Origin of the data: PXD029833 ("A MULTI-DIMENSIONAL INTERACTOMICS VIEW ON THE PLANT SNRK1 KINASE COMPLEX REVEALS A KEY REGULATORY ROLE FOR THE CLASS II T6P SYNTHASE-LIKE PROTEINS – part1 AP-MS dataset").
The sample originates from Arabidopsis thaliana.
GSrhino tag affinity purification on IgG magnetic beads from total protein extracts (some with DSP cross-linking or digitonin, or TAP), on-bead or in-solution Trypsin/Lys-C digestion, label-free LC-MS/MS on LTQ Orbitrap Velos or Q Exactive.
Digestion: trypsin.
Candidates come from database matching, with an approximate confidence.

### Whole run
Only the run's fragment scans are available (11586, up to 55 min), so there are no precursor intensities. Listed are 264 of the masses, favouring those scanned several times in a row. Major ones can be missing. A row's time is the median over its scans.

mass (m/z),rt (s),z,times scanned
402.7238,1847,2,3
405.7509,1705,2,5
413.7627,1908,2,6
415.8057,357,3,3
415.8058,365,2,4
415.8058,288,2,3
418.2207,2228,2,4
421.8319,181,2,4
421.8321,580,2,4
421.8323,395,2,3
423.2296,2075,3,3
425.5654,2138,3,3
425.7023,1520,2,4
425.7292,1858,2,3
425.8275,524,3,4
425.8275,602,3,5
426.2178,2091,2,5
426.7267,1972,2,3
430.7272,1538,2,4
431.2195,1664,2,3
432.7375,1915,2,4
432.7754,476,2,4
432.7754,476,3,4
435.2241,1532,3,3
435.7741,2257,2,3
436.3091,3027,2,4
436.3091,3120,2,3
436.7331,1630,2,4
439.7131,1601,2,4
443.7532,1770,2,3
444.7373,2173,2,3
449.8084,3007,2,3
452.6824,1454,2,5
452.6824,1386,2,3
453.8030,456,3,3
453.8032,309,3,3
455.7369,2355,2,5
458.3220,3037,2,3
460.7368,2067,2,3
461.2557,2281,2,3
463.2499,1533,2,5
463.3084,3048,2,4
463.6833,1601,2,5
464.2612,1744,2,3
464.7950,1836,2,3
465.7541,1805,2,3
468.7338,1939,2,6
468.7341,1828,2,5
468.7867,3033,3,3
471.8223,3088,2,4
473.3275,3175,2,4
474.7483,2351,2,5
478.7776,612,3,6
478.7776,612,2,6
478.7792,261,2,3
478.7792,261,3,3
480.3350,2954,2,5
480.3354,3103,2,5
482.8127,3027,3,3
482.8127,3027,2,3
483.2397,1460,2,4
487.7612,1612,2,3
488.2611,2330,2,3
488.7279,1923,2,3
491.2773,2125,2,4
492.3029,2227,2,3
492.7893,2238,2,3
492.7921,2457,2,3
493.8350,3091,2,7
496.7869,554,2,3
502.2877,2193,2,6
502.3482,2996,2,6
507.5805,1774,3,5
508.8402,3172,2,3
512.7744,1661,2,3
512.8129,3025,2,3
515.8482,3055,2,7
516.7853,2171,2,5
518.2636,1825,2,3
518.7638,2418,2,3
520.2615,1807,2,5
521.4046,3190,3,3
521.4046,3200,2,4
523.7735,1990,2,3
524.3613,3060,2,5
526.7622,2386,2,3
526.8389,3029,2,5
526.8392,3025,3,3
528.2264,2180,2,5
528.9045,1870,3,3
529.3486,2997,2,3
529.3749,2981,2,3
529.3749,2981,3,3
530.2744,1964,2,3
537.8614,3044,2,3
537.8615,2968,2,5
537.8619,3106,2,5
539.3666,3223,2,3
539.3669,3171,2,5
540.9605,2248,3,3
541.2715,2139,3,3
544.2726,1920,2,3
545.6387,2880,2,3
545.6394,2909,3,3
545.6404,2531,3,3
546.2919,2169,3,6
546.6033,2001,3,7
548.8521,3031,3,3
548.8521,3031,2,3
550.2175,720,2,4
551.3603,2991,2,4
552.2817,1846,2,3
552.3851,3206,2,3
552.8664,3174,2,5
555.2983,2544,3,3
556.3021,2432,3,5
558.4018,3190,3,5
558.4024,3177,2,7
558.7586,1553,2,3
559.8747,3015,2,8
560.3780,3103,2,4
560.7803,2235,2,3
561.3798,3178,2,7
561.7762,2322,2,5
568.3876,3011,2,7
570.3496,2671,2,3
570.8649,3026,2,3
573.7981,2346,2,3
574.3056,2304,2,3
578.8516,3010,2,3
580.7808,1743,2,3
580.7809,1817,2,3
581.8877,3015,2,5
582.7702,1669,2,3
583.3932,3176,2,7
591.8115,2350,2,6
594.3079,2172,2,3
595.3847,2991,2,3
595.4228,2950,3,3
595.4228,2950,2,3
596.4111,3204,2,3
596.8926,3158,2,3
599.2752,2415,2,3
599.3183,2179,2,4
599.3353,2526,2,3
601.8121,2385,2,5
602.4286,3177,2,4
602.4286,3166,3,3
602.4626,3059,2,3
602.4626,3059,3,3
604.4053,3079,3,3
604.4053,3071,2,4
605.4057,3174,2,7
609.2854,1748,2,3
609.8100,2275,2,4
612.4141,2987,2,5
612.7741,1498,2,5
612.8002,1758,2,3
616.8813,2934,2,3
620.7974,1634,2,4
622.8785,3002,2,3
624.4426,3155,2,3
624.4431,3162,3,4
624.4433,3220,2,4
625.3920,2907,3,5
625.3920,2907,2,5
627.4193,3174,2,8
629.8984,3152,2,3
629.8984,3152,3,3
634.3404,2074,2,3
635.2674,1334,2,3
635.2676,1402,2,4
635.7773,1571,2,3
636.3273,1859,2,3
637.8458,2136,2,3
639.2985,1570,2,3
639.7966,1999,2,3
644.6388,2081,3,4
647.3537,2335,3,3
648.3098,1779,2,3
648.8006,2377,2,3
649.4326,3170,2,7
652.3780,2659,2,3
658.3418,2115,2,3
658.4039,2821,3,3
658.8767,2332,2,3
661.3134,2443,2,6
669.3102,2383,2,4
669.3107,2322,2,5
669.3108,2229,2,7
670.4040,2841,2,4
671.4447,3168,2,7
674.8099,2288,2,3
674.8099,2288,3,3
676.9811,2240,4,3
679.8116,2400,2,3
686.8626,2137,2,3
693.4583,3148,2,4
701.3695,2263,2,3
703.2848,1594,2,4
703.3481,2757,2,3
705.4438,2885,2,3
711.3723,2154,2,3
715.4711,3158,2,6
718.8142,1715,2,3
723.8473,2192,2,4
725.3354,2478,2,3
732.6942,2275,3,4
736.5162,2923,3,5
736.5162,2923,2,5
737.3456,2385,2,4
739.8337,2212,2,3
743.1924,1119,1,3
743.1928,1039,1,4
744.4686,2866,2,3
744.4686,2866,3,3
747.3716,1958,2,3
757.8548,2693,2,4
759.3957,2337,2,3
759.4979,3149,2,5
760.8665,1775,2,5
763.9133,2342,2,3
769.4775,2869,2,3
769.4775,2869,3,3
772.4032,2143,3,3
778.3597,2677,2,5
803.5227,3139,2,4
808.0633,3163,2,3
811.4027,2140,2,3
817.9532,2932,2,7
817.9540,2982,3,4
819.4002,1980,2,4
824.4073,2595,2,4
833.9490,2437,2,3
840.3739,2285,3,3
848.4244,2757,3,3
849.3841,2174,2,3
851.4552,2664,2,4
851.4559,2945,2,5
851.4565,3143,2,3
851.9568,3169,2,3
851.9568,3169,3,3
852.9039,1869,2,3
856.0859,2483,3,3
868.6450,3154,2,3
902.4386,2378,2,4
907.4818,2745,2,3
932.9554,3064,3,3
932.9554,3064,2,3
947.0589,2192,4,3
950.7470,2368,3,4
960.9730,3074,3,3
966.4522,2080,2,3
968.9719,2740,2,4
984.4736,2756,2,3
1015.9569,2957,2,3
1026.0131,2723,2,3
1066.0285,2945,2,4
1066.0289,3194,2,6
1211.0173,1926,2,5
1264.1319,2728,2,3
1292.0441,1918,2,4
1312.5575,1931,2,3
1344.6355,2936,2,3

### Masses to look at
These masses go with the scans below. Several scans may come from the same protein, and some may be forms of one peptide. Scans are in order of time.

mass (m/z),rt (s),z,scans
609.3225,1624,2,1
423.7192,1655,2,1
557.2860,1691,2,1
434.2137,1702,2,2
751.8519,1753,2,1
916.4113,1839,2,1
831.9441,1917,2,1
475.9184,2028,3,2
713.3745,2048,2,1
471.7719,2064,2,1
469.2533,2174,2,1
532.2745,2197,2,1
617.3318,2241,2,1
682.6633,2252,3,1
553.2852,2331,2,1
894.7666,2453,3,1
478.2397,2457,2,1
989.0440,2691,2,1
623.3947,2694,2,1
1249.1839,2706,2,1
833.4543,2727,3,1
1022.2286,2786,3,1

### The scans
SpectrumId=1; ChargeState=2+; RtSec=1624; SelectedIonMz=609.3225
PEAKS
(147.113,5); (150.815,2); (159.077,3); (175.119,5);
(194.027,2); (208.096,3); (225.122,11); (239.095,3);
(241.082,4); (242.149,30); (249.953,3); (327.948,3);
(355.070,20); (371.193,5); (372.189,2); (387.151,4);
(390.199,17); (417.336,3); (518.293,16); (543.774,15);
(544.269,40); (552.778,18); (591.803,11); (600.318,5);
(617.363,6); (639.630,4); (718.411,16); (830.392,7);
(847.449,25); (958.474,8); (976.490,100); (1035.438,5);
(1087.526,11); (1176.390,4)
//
Best match: IQEETVKNEK [0.99]
Source protein: Enhancer of mRNA-decapping protein 4 (VCS, Q9LTT8)
Annotated peaks: y1 147.113, y3 390.199, y4 518.293, y5 617.363, y6 718.411, y7 847.449, y8 976.490, y9(2+) 552.778, b2 242.149, b3 371.193, y3-H2O 372.189, y8-H2O 958.474, y9-NH3 1087.526, y9-H2O(2+) 543.774, y9-NH3(2+) 544.269, b2-NH3 225.122, p-H2O(2+) 600.318, internal QEE 387.151

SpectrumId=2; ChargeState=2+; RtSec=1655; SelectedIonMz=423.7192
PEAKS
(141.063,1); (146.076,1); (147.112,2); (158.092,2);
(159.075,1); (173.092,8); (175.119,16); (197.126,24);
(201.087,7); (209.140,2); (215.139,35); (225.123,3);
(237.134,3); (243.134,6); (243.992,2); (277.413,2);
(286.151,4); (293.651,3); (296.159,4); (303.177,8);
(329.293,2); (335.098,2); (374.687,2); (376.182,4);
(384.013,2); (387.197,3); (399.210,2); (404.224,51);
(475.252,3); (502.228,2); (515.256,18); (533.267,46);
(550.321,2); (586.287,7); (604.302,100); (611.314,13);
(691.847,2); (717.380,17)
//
Best match: ELAETQR [0.99]
Source protein: Enhancer of mRNA-decapping protein 4 (VCS, Q9LTT8)
Annotated peaks: y1 175.119, y2 303.177, y3 404.224, y4 533.267, y5 604.302, y6 717.380, b2 243.134, y1-NH3 158.092, y2-NH3 286.151, y3-NH3 387.197, y4-H2O 515.256, y5-H2O 586.287, y5-H2O(2+) 293.651, b2-H2O 225.123, b3-H2O 296.159, a2 215.139, internal AE-CO 173.092, internal AE 201.087

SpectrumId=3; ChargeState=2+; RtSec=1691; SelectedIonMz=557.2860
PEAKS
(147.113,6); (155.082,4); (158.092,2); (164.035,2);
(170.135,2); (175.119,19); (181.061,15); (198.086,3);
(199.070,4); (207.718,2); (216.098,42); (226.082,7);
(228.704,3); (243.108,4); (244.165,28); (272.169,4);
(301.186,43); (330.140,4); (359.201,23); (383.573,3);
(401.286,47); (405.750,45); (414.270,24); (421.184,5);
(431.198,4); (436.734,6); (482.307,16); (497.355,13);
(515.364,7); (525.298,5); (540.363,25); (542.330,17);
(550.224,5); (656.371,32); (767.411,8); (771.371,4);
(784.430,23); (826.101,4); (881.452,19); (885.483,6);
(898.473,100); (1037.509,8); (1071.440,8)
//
Best match: SQNQNQLGPK [0.99]
Source protein: Transcription factor TCP20 (TCP20, Q9LSD5)
Annotated peaks: y1 147.113, y2 244.165, y3 301.186, y4 414.270, y5 542.330, y6 656.371, y7 784.430, y8 898.473, b2 216.098, b3 330.140, y5-NH3 525.298, y8-NH3 881.452, b2-H2O 198.086, b2-NH3 199.070, internal GP 155.082, internal QN 243.108

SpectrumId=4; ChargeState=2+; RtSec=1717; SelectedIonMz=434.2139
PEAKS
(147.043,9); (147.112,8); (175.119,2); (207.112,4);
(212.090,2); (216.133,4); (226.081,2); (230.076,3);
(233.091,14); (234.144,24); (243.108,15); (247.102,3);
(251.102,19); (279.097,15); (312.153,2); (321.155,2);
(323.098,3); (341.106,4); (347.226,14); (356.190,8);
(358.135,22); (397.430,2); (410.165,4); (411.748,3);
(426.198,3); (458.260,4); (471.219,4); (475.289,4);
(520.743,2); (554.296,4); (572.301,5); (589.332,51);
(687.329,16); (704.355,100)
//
Best match: YDNQLSK [0.99]
Source protein: Protein transport protein SEC24 B (SEC24B, Q9M291) (or a close relative)
Annotated peaks: y1 147.112, y2 234.144, y3 347.226, y4 475.289, y5 589.332, y6 704.355, b2 279.097, y2-H2O 216.133, y4-NH3 458.260, y5-NH3 572.301, y6-NH3 687.329, a2 251.102, internal DN 230.076, internal NQ 243.108, internal NQL 356.190, internal DNQ 358.135, internal DNQL 471.219

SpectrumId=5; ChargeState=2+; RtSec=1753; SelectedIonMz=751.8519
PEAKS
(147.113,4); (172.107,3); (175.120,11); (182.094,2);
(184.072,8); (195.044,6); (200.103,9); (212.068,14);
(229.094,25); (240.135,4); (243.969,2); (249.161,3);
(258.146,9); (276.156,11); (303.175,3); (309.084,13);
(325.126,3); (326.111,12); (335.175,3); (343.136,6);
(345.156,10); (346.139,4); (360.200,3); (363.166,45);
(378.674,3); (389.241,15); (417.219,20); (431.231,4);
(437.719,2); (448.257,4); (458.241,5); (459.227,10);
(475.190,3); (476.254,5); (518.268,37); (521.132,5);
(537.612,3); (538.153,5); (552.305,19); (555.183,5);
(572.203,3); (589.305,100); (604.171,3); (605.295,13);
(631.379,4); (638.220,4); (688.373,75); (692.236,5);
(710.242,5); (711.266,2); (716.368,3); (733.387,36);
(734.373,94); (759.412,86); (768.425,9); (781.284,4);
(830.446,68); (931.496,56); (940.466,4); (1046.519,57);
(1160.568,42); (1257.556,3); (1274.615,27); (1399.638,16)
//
Best match: NNNNDTAAVATGGGAR [0.99]
Source protein: Transcription factor TCP8 (TCP8, Q9C518)
Annotated peaks: y1 175.120, y3 303.175, y4 360.200, y5 417.219, y6 518.268, y7 589.305, y8 688.373, y9 759.412, y10 830.446, y11 931.496, y12 1046.519, y13 1160.568, y14 1274.615, b2 229.094, b3 343.136, b5 572.203, b14 1257.556, b2-NH3 212.068, b3-H2O 325.126, b3-NH3 326.111, b5-NH3 555.183

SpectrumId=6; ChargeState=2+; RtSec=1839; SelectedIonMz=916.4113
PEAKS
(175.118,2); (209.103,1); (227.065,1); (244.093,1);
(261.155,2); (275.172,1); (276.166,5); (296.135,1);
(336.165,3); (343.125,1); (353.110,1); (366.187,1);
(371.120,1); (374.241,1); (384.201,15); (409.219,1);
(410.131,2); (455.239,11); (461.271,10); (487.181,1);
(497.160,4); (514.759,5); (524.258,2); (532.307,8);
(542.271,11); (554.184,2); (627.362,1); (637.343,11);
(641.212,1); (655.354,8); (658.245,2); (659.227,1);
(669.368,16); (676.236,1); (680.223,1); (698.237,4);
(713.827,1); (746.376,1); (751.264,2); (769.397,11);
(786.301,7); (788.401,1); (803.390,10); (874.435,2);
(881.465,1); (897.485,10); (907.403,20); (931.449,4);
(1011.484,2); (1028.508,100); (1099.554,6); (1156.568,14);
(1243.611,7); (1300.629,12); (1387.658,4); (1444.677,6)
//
Best match: QDGSGSGSGAPGAGGGNLETR [0.99]
Source protein: a variant or close relative of E3 ubiquitin-protein ligase RING1-like (At3g19950, Q8LPN7)
Annotated peaks: y1 175.118, y2 276.166, y7 746.376, y8 803.390, y9 874.435, y10 931.449, y11 1028.508, y11(2+) 514.759, y12 1099.554, y13 1156.568, y14 1243.611, y15 1300.629, y16 1387.658, y17 1444.677, b2 244.093, y11-NH3 1011.484, y17-H2O(2+) 713.827, b2-NH3 227.065, b4-NH3 371.120, b8-H2O 658.245, b8-NH3 659.227, b10-H2O 786.301, p-H2O(2+) 907.403

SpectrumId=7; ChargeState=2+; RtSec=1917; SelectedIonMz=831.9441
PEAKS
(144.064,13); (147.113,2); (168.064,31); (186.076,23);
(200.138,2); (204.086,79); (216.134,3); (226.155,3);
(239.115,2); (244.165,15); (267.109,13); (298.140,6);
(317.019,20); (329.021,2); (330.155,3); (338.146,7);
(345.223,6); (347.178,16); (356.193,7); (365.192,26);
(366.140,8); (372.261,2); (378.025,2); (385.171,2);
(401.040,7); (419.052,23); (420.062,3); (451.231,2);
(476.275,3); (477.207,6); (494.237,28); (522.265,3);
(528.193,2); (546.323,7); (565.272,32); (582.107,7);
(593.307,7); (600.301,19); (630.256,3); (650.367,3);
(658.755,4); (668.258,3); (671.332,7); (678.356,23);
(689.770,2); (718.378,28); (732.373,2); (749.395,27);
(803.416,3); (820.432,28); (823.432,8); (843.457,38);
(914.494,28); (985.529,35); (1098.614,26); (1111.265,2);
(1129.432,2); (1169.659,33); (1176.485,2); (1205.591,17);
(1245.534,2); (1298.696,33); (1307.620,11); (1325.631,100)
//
Best match: unidentified

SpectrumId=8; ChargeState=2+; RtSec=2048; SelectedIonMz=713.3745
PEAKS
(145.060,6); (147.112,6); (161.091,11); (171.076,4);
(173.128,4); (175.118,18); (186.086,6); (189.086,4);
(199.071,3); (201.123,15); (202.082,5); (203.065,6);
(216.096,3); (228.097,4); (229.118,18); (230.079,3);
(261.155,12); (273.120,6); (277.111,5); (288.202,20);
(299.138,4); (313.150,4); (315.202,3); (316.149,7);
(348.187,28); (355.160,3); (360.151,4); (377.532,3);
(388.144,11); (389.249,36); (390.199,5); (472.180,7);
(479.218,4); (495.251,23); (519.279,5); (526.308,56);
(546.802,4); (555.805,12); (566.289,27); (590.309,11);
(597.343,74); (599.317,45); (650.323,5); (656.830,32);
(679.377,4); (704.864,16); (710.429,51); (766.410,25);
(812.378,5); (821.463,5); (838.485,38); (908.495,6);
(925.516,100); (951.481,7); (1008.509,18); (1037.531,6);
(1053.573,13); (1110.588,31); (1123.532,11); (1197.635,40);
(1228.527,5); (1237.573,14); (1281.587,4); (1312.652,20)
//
Best match: IDSGQSQLAHTLR [0.99]
Source protein: Varicose-related protein (VCR, Q9LTT9)
Annotated peaks: y1 175.118, y2 288.202, y3 389.249, y4 526.308, y5 597.343, y6 710.429, y7 838.485, y8 925.516, y9 1053.573, y10 1110.588, y10(2+) 555.805, y11 1197.635, y11(2+) 599.317, y12 1312.652, y12(2+) 656.830, b2 229.118, b3 316.149, y7-NH3 821.463, y8-NH3 908.495, y11-H2O(2+) 590.309, b4-H2O 355.160, b8-NH3 812.378, a2 201.123, p-NH3(2+) 704.864, internal SG 145.060, internal GQ 186.086, internal DS 203.065, internal QS 216.096, internal SGQ 273.120, internal SGQS 360.151, internal DSGQ 388.144

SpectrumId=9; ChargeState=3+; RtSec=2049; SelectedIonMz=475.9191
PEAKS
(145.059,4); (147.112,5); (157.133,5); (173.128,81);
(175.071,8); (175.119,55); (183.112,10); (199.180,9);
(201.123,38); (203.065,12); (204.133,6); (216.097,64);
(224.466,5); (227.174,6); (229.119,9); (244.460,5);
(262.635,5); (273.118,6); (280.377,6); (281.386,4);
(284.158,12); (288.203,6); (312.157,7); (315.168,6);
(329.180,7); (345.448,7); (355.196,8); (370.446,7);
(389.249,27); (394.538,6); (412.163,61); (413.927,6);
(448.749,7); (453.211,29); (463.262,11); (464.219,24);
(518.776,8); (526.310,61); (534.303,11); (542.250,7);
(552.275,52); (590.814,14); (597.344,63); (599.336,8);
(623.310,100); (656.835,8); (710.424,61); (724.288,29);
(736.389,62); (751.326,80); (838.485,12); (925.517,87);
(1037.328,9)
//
Same neutral mass as scan 8, at another charge and at about the same time. Shared peaks include scan 8's y2, y3, y4, y5, y6, y7, y8 and y12(2+).
Best match: IDSGQSQLAHTLR [0.99]
Source protein: Varicose-related protein (VCR, Q9LTT9)
Annotated peaks: y1 175.119, y2 288.203, y3 389.249, y4 526.310, y5 597.344, y6 710.424, y7 838.485, y8 925.517, y8(2+) 463.262, y12(2+) 656.835, b2 229.119, y9-NH3(2+) 518.776, a2 201.123, internal SGQ 273.118, internal SQL 329.180

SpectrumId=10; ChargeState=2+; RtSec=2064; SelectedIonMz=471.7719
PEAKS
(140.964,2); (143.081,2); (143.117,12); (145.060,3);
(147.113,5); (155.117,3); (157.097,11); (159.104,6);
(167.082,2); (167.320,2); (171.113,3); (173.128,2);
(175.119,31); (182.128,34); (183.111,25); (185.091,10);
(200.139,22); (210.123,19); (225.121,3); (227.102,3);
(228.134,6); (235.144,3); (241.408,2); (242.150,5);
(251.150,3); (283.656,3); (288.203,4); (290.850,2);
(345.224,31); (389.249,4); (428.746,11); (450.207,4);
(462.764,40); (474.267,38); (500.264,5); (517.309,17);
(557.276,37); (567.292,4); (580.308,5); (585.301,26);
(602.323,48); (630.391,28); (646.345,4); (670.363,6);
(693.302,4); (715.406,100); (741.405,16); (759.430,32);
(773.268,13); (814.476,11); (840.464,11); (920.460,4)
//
Best match: QVLQEGLR [0.99]
Source protein: Varicose-related protein (VCR, Q9LTT9)
Annotated peaks: y1 175.119, y2 288.203, y3 345.224, y4 474.267, y5 602.323, y6 715.406, y7 814.476, b2 228.134, y5-NH3 585.301, b2-H2O 210.123, b5-H2O 580.308, a2 200.139, p-H2O(2+) 462.764, internal GL-CO 143.117, internal GL 171.113, internal LQ 242.150

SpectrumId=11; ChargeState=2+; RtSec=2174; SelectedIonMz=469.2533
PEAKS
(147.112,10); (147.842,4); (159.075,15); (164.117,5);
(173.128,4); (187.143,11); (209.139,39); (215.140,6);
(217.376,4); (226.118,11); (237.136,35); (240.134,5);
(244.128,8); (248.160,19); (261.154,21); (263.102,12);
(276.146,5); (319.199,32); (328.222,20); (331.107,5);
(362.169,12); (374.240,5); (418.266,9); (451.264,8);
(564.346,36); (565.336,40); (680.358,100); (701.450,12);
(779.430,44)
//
Best match: GTVDFVATK [0.99]
Source protein: Protein transport protein SEC24 B (SEC24B, Q9M291)
Annotated peaks: y1 147.112, y2 248.160, y3 319.199, y4 418.266, y5 565.336, y6 680.358, y7 779.430, b2 159.075, b3-H2O 240.134, internal DF 263.102, internal VDF 362.169
Another precursor seems to contribute: HVTLLINK, charge 2, m/z 469.29; its peaks: b2 237.136, y2 261.154, y3 374.240, b4 451.264, b5 564.346, y6 701.450

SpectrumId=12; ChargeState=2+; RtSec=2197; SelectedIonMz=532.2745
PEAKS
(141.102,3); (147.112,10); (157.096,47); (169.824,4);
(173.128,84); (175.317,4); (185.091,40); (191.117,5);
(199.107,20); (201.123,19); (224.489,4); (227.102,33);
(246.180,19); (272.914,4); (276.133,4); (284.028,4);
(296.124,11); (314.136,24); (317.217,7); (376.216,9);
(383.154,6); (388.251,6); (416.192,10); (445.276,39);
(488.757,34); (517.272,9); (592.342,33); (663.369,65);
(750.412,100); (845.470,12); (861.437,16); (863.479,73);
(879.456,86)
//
Best match: SPESAFGAAVK [0.99]
Source protein: Protein transport protein SEC24 B (SEC24B, Q9M291)
Annotated peaks: y1 147.112, y2 246.180, y3 317.217, y4 388.251, y5 445.276, y6 592.342, y8 750.412, y9 879.456, y10(2+) 488.757, b2 185.091, b3 314.136, y9-H2O 861.437, b3-H2O 296.124, b4-H2O 383.154, a2 157.096, internal PE-CO 199.107, internal PE 227.102, internal AFG 276.133

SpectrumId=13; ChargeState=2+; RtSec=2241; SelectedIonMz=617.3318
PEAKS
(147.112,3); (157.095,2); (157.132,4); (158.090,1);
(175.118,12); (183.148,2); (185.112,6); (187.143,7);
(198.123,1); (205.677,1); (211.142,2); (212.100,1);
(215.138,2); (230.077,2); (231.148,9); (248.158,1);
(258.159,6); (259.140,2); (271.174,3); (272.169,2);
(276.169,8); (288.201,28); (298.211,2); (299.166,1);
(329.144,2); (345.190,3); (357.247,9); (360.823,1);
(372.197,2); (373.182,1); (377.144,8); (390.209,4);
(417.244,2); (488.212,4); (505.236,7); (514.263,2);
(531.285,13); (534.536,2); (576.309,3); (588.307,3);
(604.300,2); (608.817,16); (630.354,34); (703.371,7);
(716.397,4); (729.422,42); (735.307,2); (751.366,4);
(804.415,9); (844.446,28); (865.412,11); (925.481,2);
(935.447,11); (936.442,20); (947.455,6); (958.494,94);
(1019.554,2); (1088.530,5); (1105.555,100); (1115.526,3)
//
Best match: KFNDVVNEIR [0.99]
Source protein: Protein transport protein SEC24 B (SEC24B, Q9M291)
Annotated peaks: y1 175.118, y2 288.201, y3 417.244, y4 531.285, y5 630.354, y6 729.422, y7 844.446, y8 958.494, y9 1105.555, b2 276.169, b3 390.209, b4 505.236, b5 604.300, b6 703.371, y1-NH3 158.090, y2-NH3 271.174, y4-NH3 514.263, y9-NH3 1088.530, b2-H2O 258.159, b2-NH3 259.140, b3-H2O 372.197, b3-NH3 373.182, b4-NH3 488.212, a5 576.309, p-NH3(2+) 608.817, internal ND 230.077, internal NDV 329.144, internal FND 377.144

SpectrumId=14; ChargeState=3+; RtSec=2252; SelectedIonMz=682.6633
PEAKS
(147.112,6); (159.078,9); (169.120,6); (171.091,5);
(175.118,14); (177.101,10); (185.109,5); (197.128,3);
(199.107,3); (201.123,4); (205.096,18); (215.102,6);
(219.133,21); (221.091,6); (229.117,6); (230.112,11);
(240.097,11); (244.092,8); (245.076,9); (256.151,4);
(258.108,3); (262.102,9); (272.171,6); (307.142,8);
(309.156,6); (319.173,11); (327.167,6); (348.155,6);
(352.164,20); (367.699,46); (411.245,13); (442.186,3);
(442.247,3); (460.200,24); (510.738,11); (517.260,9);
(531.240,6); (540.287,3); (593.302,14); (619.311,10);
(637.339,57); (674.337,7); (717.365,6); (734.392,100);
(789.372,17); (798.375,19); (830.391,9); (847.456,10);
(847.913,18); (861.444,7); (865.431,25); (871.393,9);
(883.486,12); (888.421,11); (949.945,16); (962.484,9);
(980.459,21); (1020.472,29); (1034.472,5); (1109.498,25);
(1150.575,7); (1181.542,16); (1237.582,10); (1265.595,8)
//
Best match: FGFVETQKEDMPPEHVR [0.99]
Source protein: Pre-mRNA-processing-splicing factor 8A (PRP8A, Q9SSD2) (or a close relative)
Annotated peaks: y1 175.118, y3 411.245, y4 540.287, y5 637.339, y5(2+) 319.173, y6 734.392, y6(2+) 367.699, y7 865.431, y8 980.459, y9 1109.498, y13(2+) 798.375, y14(2+) 847.913, y16(2+) 949.945, b2 205.096, b3 352.164, b10 1181.542, y6-NH3 717.365, y13-H2O(2+) 789.372, a2 177.101, internal VE-CO 201.123, internal VE 229.117, internal TQ 230.112, internal ED 245.076

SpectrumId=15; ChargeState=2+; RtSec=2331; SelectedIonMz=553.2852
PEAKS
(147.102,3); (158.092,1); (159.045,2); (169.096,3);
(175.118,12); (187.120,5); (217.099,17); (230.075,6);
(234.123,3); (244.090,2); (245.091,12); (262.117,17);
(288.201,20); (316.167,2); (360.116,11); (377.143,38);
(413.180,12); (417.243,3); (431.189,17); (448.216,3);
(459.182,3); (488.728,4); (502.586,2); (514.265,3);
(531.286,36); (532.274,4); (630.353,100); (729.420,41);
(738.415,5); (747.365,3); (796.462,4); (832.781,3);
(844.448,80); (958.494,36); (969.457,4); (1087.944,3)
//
Relative to scan 13, the neutral mass is about 128.09 Da lighter. Recurring here: scan 13's y1, y2, y3, y4, y5, y6, y7 and y8. Moved by the same mass: that scan's b3 to 262.117 (b2 here), b4 to 377.143 (b3 here).
Best match: FNDVVNEIR [0.99]
Source protein: Protein transport protein SEC24 B (SEC24B, Q9M291)
Annotated peaks: y1 175.118, y2 288.201, y3 417.243, y4 531.286, y5 630.353, y6 729.420, y7 844.448, y8 958.494, b2 262.117, b3 377.143, y1-NH3 158.092, b2-NH3 245.091, b3-NH3 360.116, b4-NH3 459.182, a2 234.123, internal ND 230.075, internal NE 244.090

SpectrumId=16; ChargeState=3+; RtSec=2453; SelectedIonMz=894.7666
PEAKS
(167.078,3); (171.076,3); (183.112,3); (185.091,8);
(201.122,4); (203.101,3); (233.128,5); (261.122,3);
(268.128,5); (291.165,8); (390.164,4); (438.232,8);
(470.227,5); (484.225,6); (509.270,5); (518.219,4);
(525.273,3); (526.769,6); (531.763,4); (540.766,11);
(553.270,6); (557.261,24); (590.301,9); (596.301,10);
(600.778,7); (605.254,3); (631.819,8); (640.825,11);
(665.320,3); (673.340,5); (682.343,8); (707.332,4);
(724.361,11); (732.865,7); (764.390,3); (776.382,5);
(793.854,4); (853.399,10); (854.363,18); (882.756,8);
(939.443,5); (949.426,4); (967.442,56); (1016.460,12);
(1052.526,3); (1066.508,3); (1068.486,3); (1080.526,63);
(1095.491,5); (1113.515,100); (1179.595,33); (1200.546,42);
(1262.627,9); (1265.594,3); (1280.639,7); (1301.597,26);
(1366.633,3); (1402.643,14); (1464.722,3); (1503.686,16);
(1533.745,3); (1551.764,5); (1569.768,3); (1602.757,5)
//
Best match: TTNVHGDELIVTTTSPYEQSAFGSK [0.99]
Source protein: Pre-mRNA-processing-splicing factor 8A (PRP8A, Q9SSD2)
Annotated peaks: y3 291.165, y4 438.232, y5 509.270, y6 596.301, y7 724.361, y8 853.399, y9 1016.460, y10 1113.515, y10(2+) 557.261, y11 1200.546, y11(2+) 600.778, y12 1301.597, y13 1402.643, y14 1503.686, y15 1602.757, b2 203.101, b5 553.270, b8 854.363, b9 967.442, b9(2+) 484.225, b10 1080.526, b10(2+) 540.766, b11 1179.595, b11(2+) 590.301, b12 1280.639, b12(2+) 640.825, b15 1569.768, y7-NH3 707.332, b2-H2O 185.091, b9-H2O 949.426, b10-H2O(2+) 531.763, b12-H2O 1262.627, b12-H2O(2+) 631.819, b13-H2O(2+) 682.343, b14-H2O 1464.722, b14-H2O(2+) 732.865, b15-H2O 1551.764, b15-H2O(2+) 776.382, a5 525.273, a9 939.443, a10 1052.526, internal VT-H2O 183.112, internal VT 201.122, internal PY-CO 233.128, internal PY 261.122, internal PYE 390.164, internal PYEQ 518.219, internal PYEQS 605.254

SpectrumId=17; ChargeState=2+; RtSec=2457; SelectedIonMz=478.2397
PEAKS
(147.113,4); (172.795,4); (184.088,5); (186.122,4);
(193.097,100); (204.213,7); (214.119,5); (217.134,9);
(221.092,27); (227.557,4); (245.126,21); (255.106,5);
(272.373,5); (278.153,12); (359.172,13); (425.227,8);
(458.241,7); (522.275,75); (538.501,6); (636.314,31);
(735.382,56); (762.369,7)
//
Best match: GYVNPFMK [0.99]
Source protein: Protein transport protein SEC24 B (SEC24B, Q9M291)
Annotated peaks: y1 147.113, y2 278.153, y3 425.227, y4 522.275, y5 636.314, y6 735.382, b2 221.092, a2 193.097, internal VN-CO 186.122, internal VN 214.119, internal PF-CO 217.134, internal PF 245.126, internal NPF 359.172, internal VNPF 458.241

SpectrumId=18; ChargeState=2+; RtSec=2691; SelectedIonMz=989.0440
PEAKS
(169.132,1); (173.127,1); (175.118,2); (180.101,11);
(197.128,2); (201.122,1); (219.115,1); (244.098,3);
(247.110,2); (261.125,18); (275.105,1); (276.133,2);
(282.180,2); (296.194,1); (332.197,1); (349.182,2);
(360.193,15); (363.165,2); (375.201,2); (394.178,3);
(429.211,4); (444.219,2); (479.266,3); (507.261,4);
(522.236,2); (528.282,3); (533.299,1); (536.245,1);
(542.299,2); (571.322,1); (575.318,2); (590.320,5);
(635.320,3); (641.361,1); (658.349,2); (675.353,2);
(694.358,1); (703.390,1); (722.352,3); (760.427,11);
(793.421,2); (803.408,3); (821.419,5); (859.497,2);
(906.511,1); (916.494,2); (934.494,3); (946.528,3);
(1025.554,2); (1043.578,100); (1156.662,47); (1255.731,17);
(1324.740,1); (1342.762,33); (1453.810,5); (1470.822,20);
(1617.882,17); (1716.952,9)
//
Best match: LM[+15.9949]VFQSVLPSVGIGALSSR [0.99]
Source protein: Protein transport protein SEC24 B (SEC24B, Q9M291)
Annotated peaks: y1 175.118, y3 349.182, y5 533.299, y6 590.320, y8 760.427, y9 859.497, y10 946.528, y11 1043.578, y12 1156.662, y13 1255.731, y14 1342.762, y15 1470.822, y16 1617.882, y17 1716.952, b2 261.125, b3 360.193, b4 507.261, b5 635.320, b6 722.352, b7 821.419, b8 934.494, y14-H2O 1324.740, b2-CH4SO 197.128, b3-CH4SO 296.194, b5-CH4SO 571.322, b6-CH4SO 658.349, b7-H2O 803.408, b8-H2O 916.494, a3 332.197, a4 479.266, a6 694.358, a7 793.421, a8 906.511, internal LS-CO 173.127, internal LS 201.122, internal M[+15.9949]V-CO 219.115, internal M[+15.9949]V 247.110, internal FQ 276.133, internal FQS 363.165, internal VFQ 375.201, internal M[+15.9949]VF 394.178, internal M[+15.9949]VFQ 522.236

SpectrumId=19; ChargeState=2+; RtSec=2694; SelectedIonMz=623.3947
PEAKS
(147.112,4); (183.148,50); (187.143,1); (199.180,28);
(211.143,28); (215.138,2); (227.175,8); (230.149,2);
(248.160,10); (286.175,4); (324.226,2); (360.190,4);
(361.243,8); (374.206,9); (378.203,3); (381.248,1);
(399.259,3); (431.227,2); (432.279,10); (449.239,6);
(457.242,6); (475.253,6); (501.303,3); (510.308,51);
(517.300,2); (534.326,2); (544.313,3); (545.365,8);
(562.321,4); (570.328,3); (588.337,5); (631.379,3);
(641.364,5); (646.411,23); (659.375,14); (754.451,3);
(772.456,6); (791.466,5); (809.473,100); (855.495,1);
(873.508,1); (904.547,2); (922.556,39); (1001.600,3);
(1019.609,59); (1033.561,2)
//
Best match: LLPLYTLALTK [0.99]
Source protein: Protein transport protein SEC24 B (SEC24B, Q9M291)
Annotated peaks: y1 147.112, y2 248.160, y3 361.243, y4 432.279, y5 545.365, y6 646.411, y7 809.473, y8 922.556, y9 1019.609, y9(2+) 510.308, b2 227.175, b3 324.226, y2-H2O 230.149, y7-H2O 791.466, y8-H2O 904.547, y9-H2O 1001.600, y9-H2O(2+) 501.303, a2 199.180, internal LP-CO 183.148, internal TL-CO 187.143, internal LP 211.143, internal TL 215.138, internal TLA 286.175, internal LYT-H2O 360.190, internal PLY 374.206, internal LYT 378.203, internal TLAL 399.259, internal YTLA 449.239, internal PLYT 475.253, internal PLYTL 588.337, internal PLYTLA 659.375

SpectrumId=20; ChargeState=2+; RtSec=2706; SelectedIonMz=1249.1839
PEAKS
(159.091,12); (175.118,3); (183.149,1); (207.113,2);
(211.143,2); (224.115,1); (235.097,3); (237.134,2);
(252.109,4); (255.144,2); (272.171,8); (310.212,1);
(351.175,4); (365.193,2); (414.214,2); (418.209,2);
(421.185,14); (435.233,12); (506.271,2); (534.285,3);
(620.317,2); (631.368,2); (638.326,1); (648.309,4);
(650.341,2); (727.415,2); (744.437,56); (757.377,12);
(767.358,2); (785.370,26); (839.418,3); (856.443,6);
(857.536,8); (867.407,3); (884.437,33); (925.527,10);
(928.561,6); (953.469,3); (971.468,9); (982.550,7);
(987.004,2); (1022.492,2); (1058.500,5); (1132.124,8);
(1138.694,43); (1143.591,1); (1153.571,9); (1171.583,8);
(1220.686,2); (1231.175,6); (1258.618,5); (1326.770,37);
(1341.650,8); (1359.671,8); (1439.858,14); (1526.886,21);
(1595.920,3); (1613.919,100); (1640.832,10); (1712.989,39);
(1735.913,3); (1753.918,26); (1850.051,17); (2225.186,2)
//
Best match: SFWINHVSSLSTPLAIPLVYPR [0.99]
Source protein: Protein transport protein SEC24 B (SEC24B, Q9M291)
Annotated peaks: y1 175.118, y2 272.171, y3 435.233, y6 744.437, y8 928.561, y10 1138.694, y12 1326.770, y13 1439.858, y14 1526.886, y15 1613.919, y16 1712.989, y17 1850.051, y17(2+) 925.527, y20(2+) 1132.124, b3 421.185, b5 648.309, b6 785.370, b7 884.437, b8 971.468, b9 1058.500, b10 1171.583, b11 1258.618, b12 1359.671, b15 1640.832, b16 1753.918, y2-NH3 255.144, y3-NH3 418.209, y6-NH3 727.415, y15-H2O 1595.920, b6-H2O 767.358, b7-NH3 867.407, b10-H2O 1153.571, b12-H2O 1341.650, b16-H2O 1735.913, a2 207.113, a5 620.317, a6 757.377, a7 856.443, a10 1143.591, internal PL-CO 183.149, internal PL 211.143, internal NH-CO 224.115, internal HV 237.134, internal NH 252.109, internal PLV 310.212, internal NHV 351.175, internal INH 365.193, internal WIN 414.214, Imm-W 159.091

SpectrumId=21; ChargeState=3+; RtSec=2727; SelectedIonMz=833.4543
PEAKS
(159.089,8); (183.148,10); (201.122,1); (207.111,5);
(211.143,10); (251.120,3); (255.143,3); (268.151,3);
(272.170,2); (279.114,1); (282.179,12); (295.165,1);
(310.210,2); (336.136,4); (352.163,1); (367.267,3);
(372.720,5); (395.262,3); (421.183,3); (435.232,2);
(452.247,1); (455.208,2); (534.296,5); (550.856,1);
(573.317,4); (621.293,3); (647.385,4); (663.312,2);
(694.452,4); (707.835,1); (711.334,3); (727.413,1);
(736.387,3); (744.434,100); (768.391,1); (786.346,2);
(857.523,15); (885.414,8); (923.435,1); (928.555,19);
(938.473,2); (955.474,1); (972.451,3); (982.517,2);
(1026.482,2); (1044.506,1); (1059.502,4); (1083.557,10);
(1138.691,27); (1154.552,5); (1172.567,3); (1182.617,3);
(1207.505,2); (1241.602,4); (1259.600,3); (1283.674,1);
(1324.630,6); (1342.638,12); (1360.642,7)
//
Relative to scan 20, this peptide measures about 0.99 Da heavier. Shared peaks include that scan's b3, y2, y3, y6, y8 and y10. Shifted by that mass: that scan's b6 to 786.346, b7 to 885.414, b8 to 972.451, b10 to 1172.567, b11 to 1259.600.
Best match: SFWIN[+0.9840]HVSSLSTPLAIPLVYPR [0.95]
Source protein: Protein transport protein SEC24 B (SEC24B, Q9M291)
Annotated peaks: y2 272.170, y3 435.232, y4 534.296, y5 647.385, y6 744.434, y6(2+) 372.720, y7 857.523, y8 928.555, y10 1138.691, b3 421.183, b6 786.346, b7 885.414, b8 972.451, b10 1172.567, b11 1259.600, b12 1360.642, y2-NH3 255.143, y6-NH3 727.413, b10-H2O 1154.552, b11-H2O 1241.602, b11-H2O(2+) 621.293, b12-H2O 1342.638, a2 207.111, internal PL-CO 183.148, internal SL 201.122, internal PL 211.143, internal PLA 282.179, internal PLV 310.210, internal PLAI 395.262, Imm-W 159.089

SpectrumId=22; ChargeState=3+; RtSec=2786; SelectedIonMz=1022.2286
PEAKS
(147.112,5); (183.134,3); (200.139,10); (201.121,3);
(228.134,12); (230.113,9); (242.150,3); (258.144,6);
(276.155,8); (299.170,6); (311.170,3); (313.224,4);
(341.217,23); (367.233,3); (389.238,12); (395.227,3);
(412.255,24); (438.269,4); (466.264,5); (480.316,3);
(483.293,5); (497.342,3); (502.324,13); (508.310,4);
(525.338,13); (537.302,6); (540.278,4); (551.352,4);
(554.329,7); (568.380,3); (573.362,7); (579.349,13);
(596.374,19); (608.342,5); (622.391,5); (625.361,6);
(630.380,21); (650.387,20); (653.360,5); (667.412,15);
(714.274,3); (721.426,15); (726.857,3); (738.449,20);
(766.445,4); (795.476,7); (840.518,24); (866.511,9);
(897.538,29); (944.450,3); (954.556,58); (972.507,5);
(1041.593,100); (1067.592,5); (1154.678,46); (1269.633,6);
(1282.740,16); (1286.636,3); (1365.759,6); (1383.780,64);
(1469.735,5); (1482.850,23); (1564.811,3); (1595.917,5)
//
Best match: NLLALAAAGANSGGSNSLVTQLSGGPLGALLEK [0.99]
Source protein: Enhancer of mRNA-decapping protein 4 (VCS, Q9LTT8)
Annotated peaks: y1 147.112, y2 276.155, y3 389.238, y4 502.324, y5 573.362, y6 630.380, y8 840.518, y9 897.538, y10 954.556, y11 1041.593, y12 1154.678, y13 1282.740, y14 1383.780, y15 1482.850, b2 228.134, b3 341.217, b4 412.255, b5 525.338, b6 596.374, b7 667.412, b8 738.449, b9 795.476, b10 866.511, b12 1067.592, b17 1469.735, y2-H2O 258.144, y14-H2O 1365.759, b4-NH3 395.227, b5-NH3 508.310, b6-NH3 579.349, b7-NH3 650.387, b8-NH3 721.426, b18-H2O 1564.811, a2 200.139, a3 313.224, a5 497.342, a6 568.380, internal SL 201.121, internal TQ 230.113, internal QL 242.150

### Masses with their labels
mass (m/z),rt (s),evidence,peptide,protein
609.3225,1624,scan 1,IQEETVKNEK,VCS
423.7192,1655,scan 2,ELAETQR,VCS
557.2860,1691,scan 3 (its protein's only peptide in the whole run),SQNQNQLGPK,TCP20 (rests on one peptide)
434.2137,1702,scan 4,YDNQLSK,SEC24B (or a close relative)
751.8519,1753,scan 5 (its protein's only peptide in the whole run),NNNNDTAAVATGGGAR,TCP8 (rests on one peptide)
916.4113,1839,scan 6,QDGSGSGSGAPGAGGGNLETR,a variant or close relative of At3g19950
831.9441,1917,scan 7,unlabelled,-
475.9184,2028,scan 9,IDSGQSQLAHTLR,VCR
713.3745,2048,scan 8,IDSGQSQLAHTLR,VCR
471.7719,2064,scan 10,QVLQEGLR,VCR
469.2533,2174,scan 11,GTVDFVATK,SEC24B
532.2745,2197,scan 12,SPESAFGAAVK,SEC24B
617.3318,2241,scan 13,KFNDVVNEIR,SEC24B
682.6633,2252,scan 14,FGFVETQKEDMPPEHVR,PRP8A (or a close relative)
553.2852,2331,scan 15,FNDVVNEIR,SEC24B
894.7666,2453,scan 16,TTNVHGDELIVTTTSPYEQSAFGSK,PRP8A
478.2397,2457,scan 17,GYVNPFMK,SEC24B
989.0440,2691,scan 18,LM[+15.9949]VFQSVLPSVGIGALSSR,SEC24B
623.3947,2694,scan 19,LLPLYTLALTK,SEC24B
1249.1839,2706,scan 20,SFWINHVSSLSTPLAIPLVYPR,SEC24B
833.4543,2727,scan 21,SFWIN[+0.9840]HVSSLSTPLAIPLVYPR,SEC24B
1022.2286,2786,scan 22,NLLALAAAGANSGGSNSLVTQLSGGPLGALLEK,VCS

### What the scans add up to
- Scans 1, 2 and 22: 3 peptides of Enhancer of mRNA-decapping protein 4 (VCS, Q9LTT8). These scans cover residues 981-990 and 1164-1203 of its 1344 residues.
- Scans 4, 11, 12, 13, 15, 17, 18, 19, 20 and 21: 9 peptides of Protein transport protein SEC24 B (SEC24B, Q9M291). These scans cover residues 438-445, 490-498, 615-625, 638-656, 905-915, 929-950 and 1026-1042 of its 1096 residues. 1 of the peptides could also come from a close relative.
- Scans 8, 9 and 10: 2 peptides of Varicose-related protein (VCR, Q9LTT9). These scans cover residues 1089-1096 and 1137-1149 of its 1340 residues.
- Scans 14 and 16: 2 peptides of Pre-mRNA-processing-splicing factor 8A (PRP8A, Q9SSD2). These scans cover residues 75-91 and 2070-2094 of its 2359 residues. 1 of the peptides could also come from a close relative.